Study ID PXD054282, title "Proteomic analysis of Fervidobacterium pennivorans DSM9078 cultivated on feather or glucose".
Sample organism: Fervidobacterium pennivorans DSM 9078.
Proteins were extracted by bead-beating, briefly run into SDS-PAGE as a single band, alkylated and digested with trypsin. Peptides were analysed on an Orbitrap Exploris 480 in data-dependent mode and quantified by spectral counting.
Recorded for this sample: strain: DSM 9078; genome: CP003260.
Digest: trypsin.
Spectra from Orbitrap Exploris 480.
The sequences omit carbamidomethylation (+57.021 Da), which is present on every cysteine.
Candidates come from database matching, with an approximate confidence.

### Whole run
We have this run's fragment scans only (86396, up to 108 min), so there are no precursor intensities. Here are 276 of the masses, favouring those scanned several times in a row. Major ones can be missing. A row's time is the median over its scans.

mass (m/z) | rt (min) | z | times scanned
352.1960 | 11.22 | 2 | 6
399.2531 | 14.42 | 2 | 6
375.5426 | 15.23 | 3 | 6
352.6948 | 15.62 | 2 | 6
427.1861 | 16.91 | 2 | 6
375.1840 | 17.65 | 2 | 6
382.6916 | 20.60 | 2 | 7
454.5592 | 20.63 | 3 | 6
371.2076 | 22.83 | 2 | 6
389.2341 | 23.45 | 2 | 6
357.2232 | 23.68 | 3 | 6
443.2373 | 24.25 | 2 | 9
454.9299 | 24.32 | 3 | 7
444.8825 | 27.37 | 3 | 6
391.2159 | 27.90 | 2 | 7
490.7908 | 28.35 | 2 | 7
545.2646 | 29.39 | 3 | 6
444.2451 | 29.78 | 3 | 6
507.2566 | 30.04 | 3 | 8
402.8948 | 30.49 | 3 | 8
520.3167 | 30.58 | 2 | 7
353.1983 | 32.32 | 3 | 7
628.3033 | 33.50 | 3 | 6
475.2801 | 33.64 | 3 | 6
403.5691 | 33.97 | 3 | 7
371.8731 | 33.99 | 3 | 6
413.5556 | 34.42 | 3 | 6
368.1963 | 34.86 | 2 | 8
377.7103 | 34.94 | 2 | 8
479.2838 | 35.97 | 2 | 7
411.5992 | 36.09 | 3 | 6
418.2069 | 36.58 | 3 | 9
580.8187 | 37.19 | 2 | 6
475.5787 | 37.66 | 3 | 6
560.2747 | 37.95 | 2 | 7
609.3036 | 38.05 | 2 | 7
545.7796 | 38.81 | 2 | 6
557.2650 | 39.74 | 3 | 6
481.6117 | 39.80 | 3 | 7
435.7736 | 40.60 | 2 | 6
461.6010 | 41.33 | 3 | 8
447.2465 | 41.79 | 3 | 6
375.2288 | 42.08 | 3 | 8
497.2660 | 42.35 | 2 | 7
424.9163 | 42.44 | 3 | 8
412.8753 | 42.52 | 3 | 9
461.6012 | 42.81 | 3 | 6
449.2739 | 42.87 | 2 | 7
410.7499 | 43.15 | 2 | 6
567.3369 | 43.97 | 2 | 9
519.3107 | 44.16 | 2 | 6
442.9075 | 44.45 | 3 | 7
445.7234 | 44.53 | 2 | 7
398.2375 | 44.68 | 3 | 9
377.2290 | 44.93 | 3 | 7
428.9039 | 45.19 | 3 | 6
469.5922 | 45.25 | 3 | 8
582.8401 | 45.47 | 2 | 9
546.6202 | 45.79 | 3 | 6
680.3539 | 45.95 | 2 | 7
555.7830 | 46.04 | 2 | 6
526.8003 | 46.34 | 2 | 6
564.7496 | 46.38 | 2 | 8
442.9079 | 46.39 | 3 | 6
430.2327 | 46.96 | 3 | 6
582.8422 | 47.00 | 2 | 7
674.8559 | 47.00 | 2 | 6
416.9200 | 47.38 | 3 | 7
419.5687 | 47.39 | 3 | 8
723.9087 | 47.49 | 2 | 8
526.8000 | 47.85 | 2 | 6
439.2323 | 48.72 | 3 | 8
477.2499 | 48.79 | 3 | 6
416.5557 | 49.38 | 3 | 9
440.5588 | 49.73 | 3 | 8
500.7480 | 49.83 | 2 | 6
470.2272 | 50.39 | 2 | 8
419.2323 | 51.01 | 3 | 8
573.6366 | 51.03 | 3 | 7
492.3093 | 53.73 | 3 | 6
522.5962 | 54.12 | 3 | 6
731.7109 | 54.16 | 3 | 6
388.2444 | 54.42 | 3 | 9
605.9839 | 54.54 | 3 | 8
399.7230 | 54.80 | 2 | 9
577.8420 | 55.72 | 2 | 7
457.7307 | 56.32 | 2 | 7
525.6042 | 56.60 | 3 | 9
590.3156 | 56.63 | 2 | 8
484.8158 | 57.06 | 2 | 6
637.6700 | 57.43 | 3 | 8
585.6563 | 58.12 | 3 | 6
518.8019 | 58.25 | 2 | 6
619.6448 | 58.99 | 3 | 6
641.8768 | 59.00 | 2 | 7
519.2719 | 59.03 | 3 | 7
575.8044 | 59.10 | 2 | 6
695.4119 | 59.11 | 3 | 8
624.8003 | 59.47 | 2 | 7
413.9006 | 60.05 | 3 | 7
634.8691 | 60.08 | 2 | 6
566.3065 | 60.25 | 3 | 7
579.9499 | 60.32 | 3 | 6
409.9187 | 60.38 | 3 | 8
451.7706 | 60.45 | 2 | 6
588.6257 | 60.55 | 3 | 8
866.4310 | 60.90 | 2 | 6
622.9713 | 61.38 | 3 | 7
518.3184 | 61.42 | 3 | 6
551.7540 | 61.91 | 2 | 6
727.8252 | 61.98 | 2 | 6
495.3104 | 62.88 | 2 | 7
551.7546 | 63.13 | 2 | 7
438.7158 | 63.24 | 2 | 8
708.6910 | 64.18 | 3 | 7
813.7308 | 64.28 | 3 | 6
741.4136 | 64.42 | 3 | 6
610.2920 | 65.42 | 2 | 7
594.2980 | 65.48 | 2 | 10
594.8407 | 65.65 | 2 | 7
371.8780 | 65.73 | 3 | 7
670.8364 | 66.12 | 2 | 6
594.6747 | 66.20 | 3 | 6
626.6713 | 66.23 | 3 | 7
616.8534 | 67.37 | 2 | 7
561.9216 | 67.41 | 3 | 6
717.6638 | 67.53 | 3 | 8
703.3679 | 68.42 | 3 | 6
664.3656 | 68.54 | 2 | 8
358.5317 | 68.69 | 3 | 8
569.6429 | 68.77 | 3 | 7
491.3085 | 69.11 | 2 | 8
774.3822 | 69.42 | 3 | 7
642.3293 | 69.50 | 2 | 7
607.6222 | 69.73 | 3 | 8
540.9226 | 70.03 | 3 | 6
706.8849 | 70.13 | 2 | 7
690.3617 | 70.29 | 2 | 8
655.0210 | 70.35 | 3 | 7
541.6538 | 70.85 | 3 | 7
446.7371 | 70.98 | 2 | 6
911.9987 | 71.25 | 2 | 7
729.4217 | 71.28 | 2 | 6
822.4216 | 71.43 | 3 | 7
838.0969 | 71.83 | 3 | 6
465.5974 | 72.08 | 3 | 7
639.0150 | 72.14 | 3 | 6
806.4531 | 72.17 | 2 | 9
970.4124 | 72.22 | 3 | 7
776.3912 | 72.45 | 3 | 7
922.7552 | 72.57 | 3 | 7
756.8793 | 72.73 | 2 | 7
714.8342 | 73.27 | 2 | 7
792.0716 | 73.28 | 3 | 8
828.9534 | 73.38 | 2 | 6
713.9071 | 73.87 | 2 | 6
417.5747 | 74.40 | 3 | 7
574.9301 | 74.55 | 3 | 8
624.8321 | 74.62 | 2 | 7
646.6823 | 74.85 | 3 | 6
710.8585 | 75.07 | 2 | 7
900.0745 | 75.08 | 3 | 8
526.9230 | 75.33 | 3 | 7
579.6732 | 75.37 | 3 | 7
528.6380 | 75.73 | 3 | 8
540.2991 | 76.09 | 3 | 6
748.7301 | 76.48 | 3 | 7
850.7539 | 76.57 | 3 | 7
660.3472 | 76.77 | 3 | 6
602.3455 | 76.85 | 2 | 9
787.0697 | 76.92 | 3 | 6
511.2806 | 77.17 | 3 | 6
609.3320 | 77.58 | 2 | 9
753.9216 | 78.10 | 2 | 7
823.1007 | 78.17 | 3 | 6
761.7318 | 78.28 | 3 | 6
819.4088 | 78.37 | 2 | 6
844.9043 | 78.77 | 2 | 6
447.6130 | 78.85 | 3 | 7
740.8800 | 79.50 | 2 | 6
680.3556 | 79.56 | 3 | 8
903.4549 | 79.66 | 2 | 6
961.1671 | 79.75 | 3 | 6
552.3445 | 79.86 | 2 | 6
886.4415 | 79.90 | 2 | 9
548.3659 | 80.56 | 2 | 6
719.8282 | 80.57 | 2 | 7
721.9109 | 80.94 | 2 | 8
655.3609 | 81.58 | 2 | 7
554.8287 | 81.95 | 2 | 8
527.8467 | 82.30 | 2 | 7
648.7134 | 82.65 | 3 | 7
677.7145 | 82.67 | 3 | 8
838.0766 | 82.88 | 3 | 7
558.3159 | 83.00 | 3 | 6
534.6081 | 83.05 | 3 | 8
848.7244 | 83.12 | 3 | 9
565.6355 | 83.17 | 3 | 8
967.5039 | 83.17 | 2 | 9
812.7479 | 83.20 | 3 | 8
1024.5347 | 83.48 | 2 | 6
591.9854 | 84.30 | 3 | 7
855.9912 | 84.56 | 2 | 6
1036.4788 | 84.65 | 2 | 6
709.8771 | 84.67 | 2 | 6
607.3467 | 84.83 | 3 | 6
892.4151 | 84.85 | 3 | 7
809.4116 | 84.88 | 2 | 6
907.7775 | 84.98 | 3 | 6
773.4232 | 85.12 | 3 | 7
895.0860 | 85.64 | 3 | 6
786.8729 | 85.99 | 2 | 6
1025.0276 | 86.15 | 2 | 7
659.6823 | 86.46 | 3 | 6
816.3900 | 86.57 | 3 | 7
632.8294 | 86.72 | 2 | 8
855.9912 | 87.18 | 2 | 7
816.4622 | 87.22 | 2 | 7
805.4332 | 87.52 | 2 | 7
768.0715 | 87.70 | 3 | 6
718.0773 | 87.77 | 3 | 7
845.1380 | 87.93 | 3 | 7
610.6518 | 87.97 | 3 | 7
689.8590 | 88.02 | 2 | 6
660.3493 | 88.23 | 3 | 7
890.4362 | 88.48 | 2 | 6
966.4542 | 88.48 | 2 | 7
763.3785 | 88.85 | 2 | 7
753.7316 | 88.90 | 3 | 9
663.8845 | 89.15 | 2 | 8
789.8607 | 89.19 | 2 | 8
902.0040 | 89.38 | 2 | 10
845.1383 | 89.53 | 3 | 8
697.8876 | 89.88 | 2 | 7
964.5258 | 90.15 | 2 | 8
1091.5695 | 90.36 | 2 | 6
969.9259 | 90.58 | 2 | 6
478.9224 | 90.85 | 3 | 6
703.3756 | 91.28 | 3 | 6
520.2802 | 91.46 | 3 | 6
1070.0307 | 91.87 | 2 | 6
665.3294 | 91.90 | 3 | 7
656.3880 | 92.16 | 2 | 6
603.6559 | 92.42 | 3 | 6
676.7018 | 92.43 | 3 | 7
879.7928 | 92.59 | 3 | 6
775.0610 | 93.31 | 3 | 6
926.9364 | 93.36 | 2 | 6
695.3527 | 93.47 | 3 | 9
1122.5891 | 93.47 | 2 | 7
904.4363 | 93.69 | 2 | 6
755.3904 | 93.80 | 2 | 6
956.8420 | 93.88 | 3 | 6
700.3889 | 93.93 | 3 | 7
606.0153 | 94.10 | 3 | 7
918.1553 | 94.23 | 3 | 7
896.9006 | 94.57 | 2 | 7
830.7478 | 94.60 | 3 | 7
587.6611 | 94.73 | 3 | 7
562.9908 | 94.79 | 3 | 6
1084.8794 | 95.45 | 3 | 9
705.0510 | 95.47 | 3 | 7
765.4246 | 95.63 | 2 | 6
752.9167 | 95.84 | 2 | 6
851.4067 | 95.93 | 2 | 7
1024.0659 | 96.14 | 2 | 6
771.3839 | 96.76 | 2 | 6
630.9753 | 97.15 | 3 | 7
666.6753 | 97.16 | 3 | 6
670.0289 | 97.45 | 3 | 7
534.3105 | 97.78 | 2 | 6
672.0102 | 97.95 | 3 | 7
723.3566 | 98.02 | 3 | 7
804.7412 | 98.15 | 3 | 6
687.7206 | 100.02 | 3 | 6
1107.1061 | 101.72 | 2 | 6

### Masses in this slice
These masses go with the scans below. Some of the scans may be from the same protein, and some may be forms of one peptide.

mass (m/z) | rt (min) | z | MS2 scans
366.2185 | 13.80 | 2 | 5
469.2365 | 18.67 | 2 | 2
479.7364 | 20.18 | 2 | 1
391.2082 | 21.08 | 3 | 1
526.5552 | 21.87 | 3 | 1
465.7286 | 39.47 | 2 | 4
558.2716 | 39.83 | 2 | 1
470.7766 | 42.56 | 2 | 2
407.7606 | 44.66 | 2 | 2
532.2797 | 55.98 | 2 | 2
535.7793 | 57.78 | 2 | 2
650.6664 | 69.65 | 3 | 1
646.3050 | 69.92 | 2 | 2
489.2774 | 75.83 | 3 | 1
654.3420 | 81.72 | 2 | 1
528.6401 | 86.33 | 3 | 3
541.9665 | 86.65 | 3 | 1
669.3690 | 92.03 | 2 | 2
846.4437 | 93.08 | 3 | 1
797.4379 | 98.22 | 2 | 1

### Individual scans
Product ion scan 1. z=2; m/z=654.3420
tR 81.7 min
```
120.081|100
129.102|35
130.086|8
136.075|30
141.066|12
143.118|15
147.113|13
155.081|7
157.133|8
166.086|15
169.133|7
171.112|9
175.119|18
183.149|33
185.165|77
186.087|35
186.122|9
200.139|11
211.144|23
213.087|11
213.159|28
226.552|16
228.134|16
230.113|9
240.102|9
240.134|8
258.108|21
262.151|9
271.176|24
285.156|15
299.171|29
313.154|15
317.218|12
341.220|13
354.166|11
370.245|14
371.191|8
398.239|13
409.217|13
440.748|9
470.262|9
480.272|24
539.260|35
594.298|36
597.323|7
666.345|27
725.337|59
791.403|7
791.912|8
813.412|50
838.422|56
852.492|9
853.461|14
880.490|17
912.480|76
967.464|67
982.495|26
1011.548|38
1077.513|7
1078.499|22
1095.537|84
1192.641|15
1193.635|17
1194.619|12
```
Assignments: 120.081: Imm-F; 175.119: y1; 185.165: a2; 186.087: int NA; 200.139: int VQ-CO; 213.159: b2; 228.134: int VQ; 230.113: int QE-CO; 258.108: int QE; 262.151: y2; 341.220: b3; 354.166: y6-H2O^2; 371.191: int QEL; 409.217: y3; 470.262: b4; 539.260: y9-H2O^2; 594.298: y5; 725.337: y6; 838.422: y7; 967.464: y8; 1077.513: y9-H2O; 1078.499: y9-NH3
What it could be:
* LVQELMNAFSR | 99%
Protein: Regulator of cell autolysis (Ferpe_1873, H9UEH9)

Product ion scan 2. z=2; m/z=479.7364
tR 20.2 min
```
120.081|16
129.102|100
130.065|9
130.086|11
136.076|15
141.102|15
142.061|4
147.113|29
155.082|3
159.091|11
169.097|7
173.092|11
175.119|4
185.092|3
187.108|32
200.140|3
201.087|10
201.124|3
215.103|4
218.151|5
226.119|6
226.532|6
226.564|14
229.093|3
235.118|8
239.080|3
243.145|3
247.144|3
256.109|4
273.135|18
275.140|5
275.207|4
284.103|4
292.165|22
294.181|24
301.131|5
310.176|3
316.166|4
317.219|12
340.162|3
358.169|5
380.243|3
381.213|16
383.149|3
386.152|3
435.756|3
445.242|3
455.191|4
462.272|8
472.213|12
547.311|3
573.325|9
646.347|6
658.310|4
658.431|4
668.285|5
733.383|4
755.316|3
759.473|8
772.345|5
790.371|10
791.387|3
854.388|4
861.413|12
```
Assignments: 129.102: y1-H2O; 130.086: y1-NH3; 141.102: a2; 147.113: y1; 169.097: b2; 226.119: b3; 386.152: b4; 573.325: y5; 790.371: y7; 861.413: y8
What it could be:
* PAGCPSLEK | 98%
Protein: Cytosolic protein (Ferpe_1026, H9UC91)

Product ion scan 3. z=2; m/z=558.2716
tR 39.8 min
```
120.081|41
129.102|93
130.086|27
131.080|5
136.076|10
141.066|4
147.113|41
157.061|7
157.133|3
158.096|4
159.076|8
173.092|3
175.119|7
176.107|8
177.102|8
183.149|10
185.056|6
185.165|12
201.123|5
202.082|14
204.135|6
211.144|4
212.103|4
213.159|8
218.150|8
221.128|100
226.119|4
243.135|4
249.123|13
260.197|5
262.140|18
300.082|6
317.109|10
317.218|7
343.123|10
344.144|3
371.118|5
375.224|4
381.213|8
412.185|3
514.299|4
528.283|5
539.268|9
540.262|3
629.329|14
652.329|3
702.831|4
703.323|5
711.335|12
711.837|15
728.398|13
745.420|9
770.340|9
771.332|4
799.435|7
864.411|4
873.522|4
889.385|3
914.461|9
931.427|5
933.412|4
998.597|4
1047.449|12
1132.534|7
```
Assignments: 120.081: Imm-F; 129.102: y1-H2O; 130.086: y1-NH3; 136.076: Imm-Y; 147.113: y1; 185.056: b2-NH3; 201.123: y2-NH3; 202.082: b2; 218.150: y2; 300.082: b3-NH3; 317.109: b3; 371.118: b4-NH3; 381.213: y3; 412.185: int TFY; 528.283: y4; 629.329: y5; 728.398: y6; 799.435: y7; 914.461: y8
What it could be:
* SNDAVTFYAK | 99%
Protein: Apolipoprotein N-acyltransferase (lnt, H9UA45)

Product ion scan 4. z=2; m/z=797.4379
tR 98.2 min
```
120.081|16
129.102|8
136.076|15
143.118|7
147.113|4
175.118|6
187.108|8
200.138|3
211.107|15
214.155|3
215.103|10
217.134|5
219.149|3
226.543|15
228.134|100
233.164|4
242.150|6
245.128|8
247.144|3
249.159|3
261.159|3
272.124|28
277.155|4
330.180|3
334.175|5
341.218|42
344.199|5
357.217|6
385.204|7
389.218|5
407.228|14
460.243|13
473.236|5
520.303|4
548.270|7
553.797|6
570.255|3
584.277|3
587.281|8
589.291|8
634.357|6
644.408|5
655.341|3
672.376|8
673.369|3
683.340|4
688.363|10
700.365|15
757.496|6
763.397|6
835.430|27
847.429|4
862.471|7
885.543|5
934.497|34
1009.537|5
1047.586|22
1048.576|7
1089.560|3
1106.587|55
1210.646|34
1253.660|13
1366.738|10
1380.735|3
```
Assignments: 120.081: Imm-F; 129.102: y1-H2O; 136.076: Imm-Y; 147.113: y1; 200.138: a2; 211.107: b2-NH3; 214.155: int QL-CO; 217.134: int FP-CO; 219.149: int FV-CO; 228.134: b2; 233.164: int LF-CO; 242.150: int QL; 245.128: int FP; 247.144: int FV; 261.159: int LF; 341.218: b3; 344.199: int PFV; 389.218: y3-H2O; 407.228: y3; 473.236: int PFVE; 553.797: y9^2; 587.281: int PFVEN; 634.357: y5; 700.365: int PFVENL; 763.397: y6; 862.471: y7; 1009.537: y8; 1089.560: y9-NH3; 1106.587: y9; 1253.660: y10; 1366.738: y11
What it could be:
* VQLFPFVENLPYK | 99%
Protein: Apolipoprotein N-acyltransferase (lnt, H9UA45)
Probable co-eluting peptide: DVGIYIVFVEPSTR, 2+, precursor 797.93. Ions: 175.118: y1; 215.103: b2; 272.124: b3; 548.270: b5; 589.291: y5; 688.363: y6; 835.430: y7; 934.497: y8; 1047.586: y9; 1210.646: y10

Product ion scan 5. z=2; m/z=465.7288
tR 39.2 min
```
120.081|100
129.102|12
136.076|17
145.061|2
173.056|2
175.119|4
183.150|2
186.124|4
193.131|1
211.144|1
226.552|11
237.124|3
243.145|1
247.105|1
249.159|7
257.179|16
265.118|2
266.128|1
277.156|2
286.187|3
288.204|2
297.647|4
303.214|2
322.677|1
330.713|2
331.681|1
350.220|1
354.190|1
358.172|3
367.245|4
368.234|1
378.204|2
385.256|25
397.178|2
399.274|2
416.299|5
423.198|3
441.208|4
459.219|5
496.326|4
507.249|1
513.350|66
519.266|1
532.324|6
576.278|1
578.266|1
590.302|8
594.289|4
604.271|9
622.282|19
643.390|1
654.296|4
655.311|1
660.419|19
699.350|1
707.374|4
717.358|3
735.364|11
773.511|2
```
Assignments: none
What it could be: no peptide assigned
A peptide near this m/z would explain some peaks: DGGKTYIFPIRK, 3+, precursor 465.60. Ions: 173.056: b2; 303.214: y2; 358.172: b4; 416.299: y3; 459.219: b5; 513.350: y4; 622.282: b6; 660.419: y5; 735.364: b7

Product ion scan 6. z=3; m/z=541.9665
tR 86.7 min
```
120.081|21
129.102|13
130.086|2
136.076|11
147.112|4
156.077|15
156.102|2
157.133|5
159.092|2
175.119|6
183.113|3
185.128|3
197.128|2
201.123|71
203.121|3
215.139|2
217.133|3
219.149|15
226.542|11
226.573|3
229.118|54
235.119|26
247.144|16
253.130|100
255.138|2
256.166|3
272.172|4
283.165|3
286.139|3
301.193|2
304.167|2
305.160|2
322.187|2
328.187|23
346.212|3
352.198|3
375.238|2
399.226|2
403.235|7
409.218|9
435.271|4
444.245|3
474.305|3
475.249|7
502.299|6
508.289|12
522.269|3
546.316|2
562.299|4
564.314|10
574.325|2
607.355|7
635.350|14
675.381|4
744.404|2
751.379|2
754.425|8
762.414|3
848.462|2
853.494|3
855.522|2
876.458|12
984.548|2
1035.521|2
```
Assignments: 120.081: Imm-F; 136.076: Imm-Y; 175.119: y1; 305.160: y2-NH3; 322.187: y2; 435.271: y3; 562.299: b4; 564.314: y4; 635.350: y5; 675.381: b5; 744.404: b6-H2O; 762.414: b6; 848.462: a7; 876.458: b7
What it could be:
* IREYLSNLAELFR | 60%
* IREYLSNIAELFR | 35%
Protein: Regulator of cell autolysis (Ferpe_1873, H9UEH9)

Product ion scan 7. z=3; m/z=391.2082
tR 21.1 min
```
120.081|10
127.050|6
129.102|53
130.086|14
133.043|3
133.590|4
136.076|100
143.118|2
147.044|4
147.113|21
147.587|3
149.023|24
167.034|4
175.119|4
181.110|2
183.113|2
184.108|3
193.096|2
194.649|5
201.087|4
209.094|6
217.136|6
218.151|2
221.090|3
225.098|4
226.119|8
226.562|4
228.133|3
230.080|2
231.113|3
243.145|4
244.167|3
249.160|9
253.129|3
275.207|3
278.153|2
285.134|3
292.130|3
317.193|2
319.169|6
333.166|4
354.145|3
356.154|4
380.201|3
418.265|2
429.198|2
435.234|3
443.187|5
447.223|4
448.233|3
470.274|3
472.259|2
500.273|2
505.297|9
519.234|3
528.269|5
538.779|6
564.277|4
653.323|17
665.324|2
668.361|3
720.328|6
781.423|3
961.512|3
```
Assignments: none
What it could be: no peptide assigned

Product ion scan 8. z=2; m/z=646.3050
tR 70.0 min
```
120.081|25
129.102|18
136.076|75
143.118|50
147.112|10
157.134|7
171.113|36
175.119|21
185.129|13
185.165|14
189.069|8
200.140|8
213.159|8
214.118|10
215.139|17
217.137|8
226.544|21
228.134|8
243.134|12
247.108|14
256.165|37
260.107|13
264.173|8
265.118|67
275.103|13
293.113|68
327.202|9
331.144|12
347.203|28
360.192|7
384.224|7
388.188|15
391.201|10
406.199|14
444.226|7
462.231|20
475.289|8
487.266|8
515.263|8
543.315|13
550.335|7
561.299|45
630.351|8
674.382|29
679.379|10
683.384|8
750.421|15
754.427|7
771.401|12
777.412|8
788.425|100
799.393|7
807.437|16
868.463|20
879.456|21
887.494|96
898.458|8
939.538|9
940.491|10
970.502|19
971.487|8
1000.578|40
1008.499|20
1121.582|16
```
Assignments: 120.081: Imm-F; 129.102: y1-H2O; 136.076: Imm-Y; 147.112: y1; 189.069: b2; 462.231: y8-NH3^2; 543.315: y5; 630.351: y6; 777.412: y7; 940.491: y8
What it could be:
* GMYYFSPGELK | 90%
Protein: Apolipoprotein N-acyltransferase (lnt, H9UA45)
Probable co-eluting peptide: EYIVNIVDATR, 2+, precursor 646.85. Ions: 175.119: y1; 293.113: b2; 347.203: y3; 406.199: b3; 561.299: y5; 674.382: y6; 788.425: y7; 887.494: y8; 1000.578: y9

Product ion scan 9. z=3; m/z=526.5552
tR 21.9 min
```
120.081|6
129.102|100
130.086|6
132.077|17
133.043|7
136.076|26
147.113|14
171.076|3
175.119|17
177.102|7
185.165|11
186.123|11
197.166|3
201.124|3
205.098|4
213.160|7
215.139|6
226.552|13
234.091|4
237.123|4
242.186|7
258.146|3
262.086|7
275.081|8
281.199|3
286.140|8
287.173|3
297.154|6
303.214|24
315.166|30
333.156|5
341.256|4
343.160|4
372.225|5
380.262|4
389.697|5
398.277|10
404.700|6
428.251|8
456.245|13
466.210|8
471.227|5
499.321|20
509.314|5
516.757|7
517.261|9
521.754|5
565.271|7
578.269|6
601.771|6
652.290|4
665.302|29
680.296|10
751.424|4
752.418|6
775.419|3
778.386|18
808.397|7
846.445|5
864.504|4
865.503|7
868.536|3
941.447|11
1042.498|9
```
Assignments: 133.043: Imm-C(cam); 136.076: Imm-Y; 175.119: y1; 275.081: b2; 303.214: y2; 333.156: y5^2; 389.697: y6^2; 471.227: y7^2; 521.754: y8^2; 578.269: y4; 601.771: y9^2; 652.290: y10^2; 665.302: y5; 778.386: y6; 941.447: y7; 1042.498: y8
What it could be:
* NCTCTYLSCDKR | 99%
Protein: Cytosolic protein (Ferpe_1026, H9UC91)

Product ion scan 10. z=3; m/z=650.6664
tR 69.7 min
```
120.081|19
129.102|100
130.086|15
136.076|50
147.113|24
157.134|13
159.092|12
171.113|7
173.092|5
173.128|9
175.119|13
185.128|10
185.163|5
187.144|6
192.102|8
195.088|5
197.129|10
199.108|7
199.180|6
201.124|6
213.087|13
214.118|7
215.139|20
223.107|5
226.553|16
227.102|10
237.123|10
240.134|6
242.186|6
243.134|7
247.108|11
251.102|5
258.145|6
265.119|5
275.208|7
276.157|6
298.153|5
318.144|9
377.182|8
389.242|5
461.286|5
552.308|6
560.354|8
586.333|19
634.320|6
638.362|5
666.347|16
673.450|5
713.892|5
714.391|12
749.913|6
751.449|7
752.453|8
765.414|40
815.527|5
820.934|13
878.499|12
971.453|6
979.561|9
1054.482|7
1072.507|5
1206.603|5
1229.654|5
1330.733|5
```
Assignments: 129.102: y1-H2O; 130.086: y1-NH3; 136.076: Imm-Y; 147.113: y1; 242.186: b2; 258.145: y2-H2O; 276.157: y2; 377.182: b6-NH3^2; 389.242: y3; 552.308: y4; 634.320: b11-NH3^2; 666.347: y5; 765.414: y6; 878.499: y7; 971.453: b8; 979.561: y8; 1054.482: b9-H2O; 1072.507: b9
What it could be:
* IKYSYDSNTIVNYLEK | 99%
Protein: Apolipoprotein N-acyltransferase (lnt, H9UA45)

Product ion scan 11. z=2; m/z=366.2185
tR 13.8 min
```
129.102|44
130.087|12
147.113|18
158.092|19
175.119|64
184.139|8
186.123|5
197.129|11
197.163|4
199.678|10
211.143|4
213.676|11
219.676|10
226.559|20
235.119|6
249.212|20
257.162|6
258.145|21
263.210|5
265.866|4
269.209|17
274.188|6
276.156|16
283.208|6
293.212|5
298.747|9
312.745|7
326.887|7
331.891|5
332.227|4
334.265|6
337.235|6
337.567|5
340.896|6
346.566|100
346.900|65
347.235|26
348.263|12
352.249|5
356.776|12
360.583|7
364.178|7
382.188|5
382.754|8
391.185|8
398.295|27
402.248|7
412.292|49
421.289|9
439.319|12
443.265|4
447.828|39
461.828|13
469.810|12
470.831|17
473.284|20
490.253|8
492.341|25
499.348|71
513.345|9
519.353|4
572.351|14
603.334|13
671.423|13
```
Assignments: none
What it could be: unassigned

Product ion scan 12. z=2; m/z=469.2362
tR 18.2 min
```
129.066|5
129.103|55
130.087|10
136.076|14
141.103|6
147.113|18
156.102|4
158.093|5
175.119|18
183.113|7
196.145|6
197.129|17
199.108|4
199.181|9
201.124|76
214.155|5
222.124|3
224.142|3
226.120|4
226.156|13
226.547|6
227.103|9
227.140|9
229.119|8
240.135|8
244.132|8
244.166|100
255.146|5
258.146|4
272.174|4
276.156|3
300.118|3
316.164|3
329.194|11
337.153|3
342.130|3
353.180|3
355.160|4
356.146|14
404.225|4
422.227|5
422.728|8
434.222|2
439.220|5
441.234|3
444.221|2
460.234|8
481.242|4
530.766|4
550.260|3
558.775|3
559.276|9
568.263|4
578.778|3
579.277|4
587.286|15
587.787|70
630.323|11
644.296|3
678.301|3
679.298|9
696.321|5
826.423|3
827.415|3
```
Assignments: 129.103: y1-H2O; 130.087: y1-NH3; 136.076: Imm-Y; 147.113: y1; 214.155: a2; 224.142: b2-H2O; 258.146: y2-H2O; 276.156: y2; 353.180: b3-NH3; 439.220: y3; 460.234: precursor-H2O^2; 481.242: b4-H2O; 568.263: y4; 679.298: y5-NH3; 696.321: y5
What it could be:
* QIQEYEK | 60%
* QLQEYEK | 35%
Protein: Regulator of cell autolysis (Ferpe_1873, H9UEH9)

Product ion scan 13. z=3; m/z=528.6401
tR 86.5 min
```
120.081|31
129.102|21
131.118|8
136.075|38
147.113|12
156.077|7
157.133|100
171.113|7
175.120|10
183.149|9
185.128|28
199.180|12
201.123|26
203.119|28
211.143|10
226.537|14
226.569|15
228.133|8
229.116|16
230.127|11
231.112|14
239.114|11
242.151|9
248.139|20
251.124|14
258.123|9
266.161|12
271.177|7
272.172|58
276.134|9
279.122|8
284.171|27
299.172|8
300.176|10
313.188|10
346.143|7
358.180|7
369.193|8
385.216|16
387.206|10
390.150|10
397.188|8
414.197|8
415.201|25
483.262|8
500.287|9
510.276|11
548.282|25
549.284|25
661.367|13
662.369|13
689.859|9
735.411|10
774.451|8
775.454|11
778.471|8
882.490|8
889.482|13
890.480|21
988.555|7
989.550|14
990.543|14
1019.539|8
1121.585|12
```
Assignments: 120.081: Imm-F; 175.120: y1; 183.149: a2; 211.143: b2; 510.276: y8^2; 735.411: y6; 882.490: y7; 1019.539: y8
What it could be:
* IPLIQHFTQAIFR | 90%
Protein: Apolipoprotein N-acyltransferase (lnt, H9UA45)

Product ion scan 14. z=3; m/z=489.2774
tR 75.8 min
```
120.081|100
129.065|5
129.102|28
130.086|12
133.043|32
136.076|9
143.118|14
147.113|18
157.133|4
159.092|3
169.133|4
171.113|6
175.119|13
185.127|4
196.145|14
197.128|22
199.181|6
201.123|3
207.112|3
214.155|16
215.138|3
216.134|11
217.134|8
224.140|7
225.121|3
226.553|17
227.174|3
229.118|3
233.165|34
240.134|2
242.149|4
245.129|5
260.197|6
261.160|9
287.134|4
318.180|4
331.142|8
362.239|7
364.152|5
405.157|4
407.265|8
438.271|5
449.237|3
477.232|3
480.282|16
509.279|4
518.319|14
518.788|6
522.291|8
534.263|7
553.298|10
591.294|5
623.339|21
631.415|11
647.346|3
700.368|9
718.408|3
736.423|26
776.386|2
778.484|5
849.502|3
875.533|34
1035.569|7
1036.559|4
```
Assignments: 120.081: Imm-F; 129.102: y1-H2O; 130.086: y1-NH3; 133.043: Imm-C(cam); 147.113: y1; 233.165: a2; 261.160: b2; 318.180: b3; 331.142: int GIC; 362.239: y3; 405.157: int CPF; 438.271: y8^2; 509.279: y9-H2O^2; 591.294: b5; 631.415: y6; 778.484: y7; 875.533: y8; 1035.569: y9
What it could be:
* FLGICPFLGVSKK | 99%
Protein: Ion-translocating oxidoreductase complex subunit A (rnfA, H9U9Z8)

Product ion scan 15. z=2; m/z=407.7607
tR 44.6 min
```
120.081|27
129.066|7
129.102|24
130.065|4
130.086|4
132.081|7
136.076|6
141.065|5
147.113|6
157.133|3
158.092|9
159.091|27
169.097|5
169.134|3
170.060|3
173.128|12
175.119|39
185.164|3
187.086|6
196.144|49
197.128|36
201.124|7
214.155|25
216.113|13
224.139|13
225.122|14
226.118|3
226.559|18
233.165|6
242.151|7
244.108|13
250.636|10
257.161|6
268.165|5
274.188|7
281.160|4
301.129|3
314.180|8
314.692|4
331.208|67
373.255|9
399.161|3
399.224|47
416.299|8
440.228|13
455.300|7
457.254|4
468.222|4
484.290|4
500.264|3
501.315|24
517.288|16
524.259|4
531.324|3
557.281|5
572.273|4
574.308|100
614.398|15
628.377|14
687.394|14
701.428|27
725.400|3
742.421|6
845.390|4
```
Assignments: 158.092: y1-NH3; 173.128: a2; 175.119: y1; 201.124: b2; 257.161: y2-NH3; 274.188: y2; 373.255: y3; 484.290: y4-NH3; 501.315: y4; 614.398: y5; 701.428: y6
What it could be:
* LSIQVVR | 95%
Protein: Regulator of cell autolysis (Ferpe_1873, H9UEH9)

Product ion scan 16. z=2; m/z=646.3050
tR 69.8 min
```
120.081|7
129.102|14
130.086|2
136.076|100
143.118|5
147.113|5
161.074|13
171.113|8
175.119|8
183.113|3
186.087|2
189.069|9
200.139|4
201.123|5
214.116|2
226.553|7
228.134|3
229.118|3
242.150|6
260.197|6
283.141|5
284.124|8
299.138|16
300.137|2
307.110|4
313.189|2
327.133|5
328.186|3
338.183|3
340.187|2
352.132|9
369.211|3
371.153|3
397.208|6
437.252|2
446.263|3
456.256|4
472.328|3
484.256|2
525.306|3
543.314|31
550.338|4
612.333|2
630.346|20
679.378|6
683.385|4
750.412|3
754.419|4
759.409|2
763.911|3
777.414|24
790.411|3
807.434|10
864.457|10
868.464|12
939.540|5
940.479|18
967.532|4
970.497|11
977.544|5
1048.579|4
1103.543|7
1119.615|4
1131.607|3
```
The same precursor as scan 8 and at about the same time. Recurring here: that scan's b2, y1, y5, y6, y7 and y8.
Assignments: 120.081: Imm-F; 129.102: y1-H2O; 130.086: y1-NH3; 136.076: Imm-Y; 147.113: y1; 161.074: a2; 189.069: b2; 260.197: y2; 284.124: int PGE; 299.138: int YY-CO; 327.133: int YY; 352.132: b3; 397.208: int PGEL; 446.263: y4; 525.306: y5-H2O; 543.314: y5; 612.333: y6-H2O; 630.346: y6; 759.409: y7-H2O; 777.414: y7; 940.479: y8; 1103.543: y9
What it could be:
* GMYYFSPGELK | 99%
Protein: Apolipoprotein N-acyltransferase (lnt, H9UA45)
Probable co-eluting peptide: GRIEINANVYQEIVYR, 3+, precursor 646.35. Ions: 175.119: y1; 338.183: y2; 437.252: y3; 456.256: b4; 550.338: y4; 679.378: y5; 683.385: b6; 754.419: b7; 807.434: y6; 868.464: b8; 967.532: b9; 970.497: y7

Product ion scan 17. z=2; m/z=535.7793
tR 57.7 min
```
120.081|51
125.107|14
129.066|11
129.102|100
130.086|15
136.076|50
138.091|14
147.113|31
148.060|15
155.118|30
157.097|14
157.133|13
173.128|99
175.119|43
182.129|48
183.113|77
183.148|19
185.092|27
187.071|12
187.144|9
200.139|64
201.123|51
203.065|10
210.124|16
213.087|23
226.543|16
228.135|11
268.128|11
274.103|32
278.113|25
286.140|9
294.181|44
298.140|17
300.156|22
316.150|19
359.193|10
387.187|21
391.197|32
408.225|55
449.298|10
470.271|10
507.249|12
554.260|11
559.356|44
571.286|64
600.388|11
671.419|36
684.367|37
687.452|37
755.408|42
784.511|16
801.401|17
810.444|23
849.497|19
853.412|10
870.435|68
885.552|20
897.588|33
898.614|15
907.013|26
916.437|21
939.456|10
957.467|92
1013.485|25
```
Assignments: 120.081: Imm-F; 129.102: y1-H2O; 130.086: y1-NH3; 136.076: Imm-Y; 147.113: y1; 173.128: a2; 183.113: b2-H2O; 187.071: int DA; 201.123: b2; 203.065: int SD; 274.103: int SDA; 278.113: int YN; 294.181: y2; 298.140: b3-H2O; 300.156: int DAL; 316.150: b3; 359.193: a4; 387.187: b4; 391.197: y3-NH3; 408.225: y3; 554.260: y4-NH3; 571.286: y4; 684.367: y5; 755.408: y6; 853.412: y7-NH3; 870.435: y7; 939.456: y8-H2O; 957.467: y8
What it could be:
* LSDALYNFK | 99%
Protein: Apolipoprotein N-acyltransferase (lnt, H9UA45)

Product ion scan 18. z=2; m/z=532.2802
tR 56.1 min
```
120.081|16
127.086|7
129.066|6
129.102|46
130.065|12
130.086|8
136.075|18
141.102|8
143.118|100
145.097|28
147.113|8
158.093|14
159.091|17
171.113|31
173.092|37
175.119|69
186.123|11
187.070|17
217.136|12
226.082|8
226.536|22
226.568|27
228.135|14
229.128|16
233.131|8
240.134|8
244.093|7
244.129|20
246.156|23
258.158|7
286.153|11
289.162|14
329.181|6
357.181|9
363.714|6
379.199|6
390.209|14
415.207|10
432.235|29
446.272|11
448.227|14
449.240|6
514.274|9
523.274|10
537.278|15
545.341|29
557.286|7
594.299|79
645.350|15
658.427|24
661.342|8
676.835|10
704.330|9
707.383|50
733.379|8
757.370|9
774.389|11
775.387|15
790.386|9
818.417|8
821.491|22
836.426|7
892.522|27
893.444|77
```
Assignments: 120.081: Imm-F; 143.118: a2; 158.093: y1-NH3; 171.113: b2; 175.119: y1; 187.070: int GE; 228.135: b3; 289.162: y3; 329.181: a4; 357.181: b4; 390.209: y4; 523.274: precursor-H2O^2; 537.278: y5; 594.299: y6; 707.383: y7; 818.417: y8-H2O; 836.426: y8; 893.444: y9
What it could be:
* GIGELGFTGGR | 99%
Protein: Apolipoprotein N-acyltransferase (lnt, H9UA45)
Probable co-eluting peptide: TAAYIVAISR, 2+, precursor 532.81. Ions: 173.092: b2; 244.129: b3; 446.272: y4; 545.341: y5; 658.427: y6; 821.491: y7; 892.522: y8

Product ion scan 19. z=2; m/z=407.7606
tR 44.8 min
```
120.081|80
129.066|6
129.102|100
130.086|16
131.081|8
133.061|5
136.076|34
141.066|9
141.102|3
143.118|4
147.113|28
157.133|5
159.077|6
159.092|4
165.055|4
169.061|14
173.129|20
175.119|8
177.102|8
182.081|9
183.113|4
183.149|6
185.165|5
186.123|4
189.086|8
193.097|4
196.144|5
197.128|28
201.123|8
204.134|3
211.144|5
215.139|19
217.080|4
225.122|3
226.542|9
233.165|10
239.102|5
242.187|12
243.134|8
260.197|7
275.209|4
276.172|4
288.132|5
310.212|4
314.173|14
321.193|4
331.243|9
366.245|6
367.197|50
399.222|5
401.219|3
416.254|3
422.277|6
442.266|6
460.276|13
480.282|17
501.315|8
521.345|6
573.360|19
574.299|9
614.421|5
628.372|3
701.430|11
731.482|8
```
The same precursor as scan 15 and at about the same time. The peaks in common include scan 15's b2, y1, y4 and y6.
Assignments: 173.129: a2; 175.119: y1; 183.113: b2-H2O; 201.123: b2; 442.266: b4; 501.315: y4; 701.430: y6
What it could be:
* LSIQVVR | 65%
* IERGVIK | 10%
Protein: Regulator of cell autolysis (Ferpe_1873, H9UEH9), if the peptide is right

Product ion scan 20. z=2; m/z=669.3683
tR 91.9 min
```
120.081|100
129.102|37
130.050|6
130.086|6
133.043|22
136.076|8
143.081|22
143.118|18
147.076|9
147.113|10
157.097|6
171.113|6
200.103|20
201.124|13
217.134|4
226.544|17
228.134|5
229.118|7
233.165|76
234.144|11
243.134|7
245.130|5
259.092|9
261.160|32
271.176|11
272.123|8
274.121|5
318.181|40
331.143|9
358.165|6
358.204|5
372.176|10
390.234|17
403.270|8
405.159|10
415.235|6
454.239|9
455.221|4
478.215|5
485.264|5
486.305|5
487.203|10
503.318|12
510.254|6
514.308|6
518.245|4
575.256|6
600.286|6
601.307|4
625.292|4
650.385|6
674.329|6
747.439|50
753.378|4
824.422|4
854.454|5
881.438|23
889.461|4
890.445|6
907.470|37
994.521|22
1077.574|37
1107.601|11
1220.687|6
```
Compared with scan 14, the neutral mass is about 128.09 Da lighter. Recurring here: scan 14's b2, b3 and y1. Moved by the same mass: scan 14's y3 to 234.144 (y2 here), y6 to 503.318 (y5 here), y7 to 650.385 (y6 here), y8 to 747.439 (y7 here), y9 to 907.470 (y8 here).
Assignments: 120.081: Imm-F; 129.102: y1-H2O; 130.086: y1-NH3; 133.043: Imm-C(cam); 143.118: int LG-CO; 147.113: y1; 157.097: int GV; 171.113: int LG; 217.134: int PF-CO; 233.165: a2; 234.144: y2; 245.130: int PF; 261.160: b2; 274.121: int IC; 318.181: b3; 331.143: int GIC; 390.234: y4; 405.159: int CPF; 415.235: int PFLG; 454.239: y8^2; 503.318: y5; 518.245: int ICPF; 650.385: y6; 747.439: y7; 889.461: y8-H2O; 890.445: y8-NH3; 907.470: y8; 1077.574: y10
What it could be:
* FLGICPFLGVSK | 99%
Protein: Ion-translocating oxidoreductase complex subunit A (rnfA, H9U9Z8)
Probable co-eluting peptide: AAGVDIEELIIGAKDAYEK, 3+, precursor 669.02. Ions: 143.081: b2; 200.103: b3; 510.254: y4; 753.378: y6; 881.438: y8; 994.521: y9; 1107.601: y10; 1220.687: y11

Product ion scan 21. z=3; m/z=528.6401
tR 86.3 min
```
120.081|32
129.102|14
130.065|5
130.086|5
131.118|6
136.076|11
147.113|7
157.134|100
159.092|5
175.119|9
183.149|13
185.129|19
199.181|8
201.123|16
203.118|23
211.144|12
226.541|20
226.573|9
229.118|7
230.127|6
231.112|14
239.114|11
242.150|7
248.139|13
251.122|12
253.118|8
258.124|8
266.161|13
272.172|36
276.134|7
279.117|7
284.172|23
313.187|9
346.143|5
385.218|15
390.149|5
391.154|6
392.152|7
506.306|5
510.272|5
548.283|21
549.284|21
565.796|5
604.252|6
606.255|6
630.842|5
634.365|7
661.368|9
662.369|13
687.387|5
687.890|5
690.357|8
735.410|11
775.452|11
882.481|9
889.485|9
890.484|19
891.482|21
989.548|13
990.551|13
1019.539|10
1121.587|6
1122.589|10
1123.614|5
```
Same precursor as scan 13 and at about the same time. Shared peaks include that scan's b2, y1, y6, y7, y8 and y8^2.
Assignments: 120.081: Imm-F; 175.119: y1; 183.149: a2; 211.144: b2; 506.306: y4; 510.272: y8^2; 630.842: y10^2; 634.365: y5; 687.387: y11^2; 687.890: y11^2+i; 735.410: y6; 882.481: y7; 1019.539: y8
What it could be:
* IPLIQHFTQAIFR | 99%
Protein: Apolipoprotein N-acyltransferase (lnt, H9UA45)

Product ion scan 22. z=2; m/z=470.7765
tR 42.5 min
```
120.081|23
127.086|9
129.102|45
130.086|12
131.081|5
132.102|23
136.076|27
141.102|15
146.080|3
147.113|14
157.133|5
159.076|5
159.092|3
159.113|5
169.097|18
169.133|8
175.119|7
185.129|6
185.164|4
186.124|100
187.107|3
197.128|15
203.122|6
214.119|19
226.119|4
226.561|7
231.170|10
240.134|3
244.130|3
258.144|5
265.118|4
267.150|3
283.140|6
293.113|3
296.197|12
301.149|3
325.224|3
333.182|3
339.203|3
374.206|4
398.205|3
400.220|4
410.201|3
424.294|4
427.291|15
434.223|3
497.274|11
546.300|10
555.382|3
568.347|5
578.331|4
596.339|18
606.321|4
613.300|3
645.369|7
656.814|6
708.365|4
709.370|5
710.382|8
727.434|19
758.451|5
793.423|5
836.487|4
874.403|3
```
Assignments: 132.102: y1; 186.124: a2; 214.119: b2; 231.170: y2; 296.197: int PVV; 301.149: int GDK; 325.224: int KPV; 398.205: int GDKP; 400.220: int VGDK; 424.294: int KPVV; 427.291: y4; 555.382: y5; 710.382: b7; 727.434: y7
What it could be:
* NVGDKPVVL | 95%
Protein: Apolipoprotein N-acyltransferase (lnt, H9UA45)

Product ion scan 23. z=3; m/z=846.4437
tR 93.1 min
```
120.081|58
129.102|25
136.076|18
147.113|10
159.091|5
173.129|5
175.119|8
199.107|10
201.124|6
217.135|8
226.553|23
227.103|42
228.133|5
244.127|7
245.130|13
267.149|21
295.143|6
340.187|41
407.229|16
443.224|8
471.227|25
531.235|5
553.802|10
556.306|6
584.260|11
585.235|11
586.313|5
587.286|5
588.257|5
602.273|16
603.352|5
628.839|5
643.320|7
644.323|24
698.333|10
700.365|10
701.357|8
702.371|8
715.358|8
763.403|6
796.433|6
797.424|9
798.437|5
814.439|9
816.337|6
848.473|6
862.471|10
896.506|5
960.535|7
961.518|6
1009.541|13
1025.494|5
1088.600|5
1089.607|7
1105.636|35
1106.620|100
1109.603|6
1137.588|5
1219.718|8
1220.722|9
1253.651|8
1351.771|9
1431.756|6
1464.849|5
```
Against scan 4, the neutral mass is about 943.45 Da heavier. Shared peaks include that scan's y1, y3, y6, y7, y8, y9^2 and y10.
Assignments: 120.081: Imm-F; 129.102: y1-H2O; 136.076: Imm-Y; 147.113: y1; 267.149: a2; 295.143: b2; 407.229: y3; 553.802: y9^2; 587.286: int PFVEN; 700.365: int PFVENL; 763.403: y6; 797.424: y13^2; 862.471: y7; 1009.541: y8; 1025.494: b8-H2O; 1253.651: y10; 1431.756: b11
What it could be:
* FFDKYDKVQLFPFVENLPYK | 90%
Protein: Apolipoprotein N-acyltransferase (lnt, H9UA45)

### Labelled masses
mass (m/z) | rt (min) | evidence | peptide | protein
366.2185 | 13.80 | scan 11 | unknown | -
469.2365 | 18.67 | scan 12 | QIQEYEK (I or L uncertain) | Regulator of cell autolysis (H9UEH9)
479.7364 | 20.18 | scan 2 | PAGCPSLEK | Cytosolic protein (H9UC91)
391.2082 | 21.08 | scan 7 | unknown | -
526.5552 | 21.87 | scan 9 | NCTCTYLSCDKR | Cytosolic protein (H9UC91)
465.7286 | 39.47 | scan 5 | unknown | -
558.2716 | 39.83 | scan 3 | SNDAVTFYAK | lnt
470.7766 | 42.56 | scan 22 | NVGDKPVVL | lnt
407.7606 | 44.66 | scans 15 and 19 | LSIQVVR | Regulator of cell autolysis (H9UEH9)
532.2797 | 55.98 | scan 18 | GIGELGFTGGR | lnt
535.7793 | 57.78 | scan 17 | LSDALYNFK | lnt
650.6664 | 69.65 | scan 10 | IKYSYDSNTIVNYLEK | lnt
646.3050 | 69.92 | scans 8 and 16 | GMYYFSPGELK | lnt
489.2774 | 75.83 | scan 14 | FLGICPFLGVSKK | rnfA
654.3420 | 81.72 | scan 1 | LVQELMNAFSR | Regulator of cell autolysis (H9UEH9)
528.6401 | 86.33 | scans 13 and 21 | IPLIQHFTQAIFR | lnt
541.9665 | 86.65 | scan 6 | IREYLSNLAELFR (I or L uncertain) | Regulator of cell autolysis (H9UEH9)
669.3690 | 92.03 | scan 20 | FLGICPFLGVSK | rnfA
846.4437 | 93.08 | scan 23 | FFDKYDKVQLFPFVENLPYK | lnt
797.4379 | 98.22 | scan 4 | VQLFPFVENLPYK | lnt

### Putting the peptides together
- Scans 1, 6, 12 and 15: 4 peptides of Regulator of cell autolysis (Ferpe_1873, H9UEH9). These scans cover residues 129-135, 143-149, 177-189 and 295-305 of its 329 residues. Scan 19 may belong here too.
- Scans 2 and 9: 2 peptides of Cytosolic protein (Ferpe_1026, H9UC91). These scans cover residues 2-10 and 14-25 of its 68 residues.
- Scans 3, 4, 8, 10, 13, 16, 17, 18, 21, 22 and 23: 9 peptides of Apolipoprotein N-acyltransferase (lnt, H9UA45). These scans cover residues 137-156, 216-224, 233-248, 312-331, 342-352, 399-411 and 454-463 of its 491 residues.
- Scans 14 and 20: 2 peptides of Ion-translocating oxidoreductase complex subunit A (rnfA, H9U9Z8). These scans cover residues 21-33 of its 190 residues.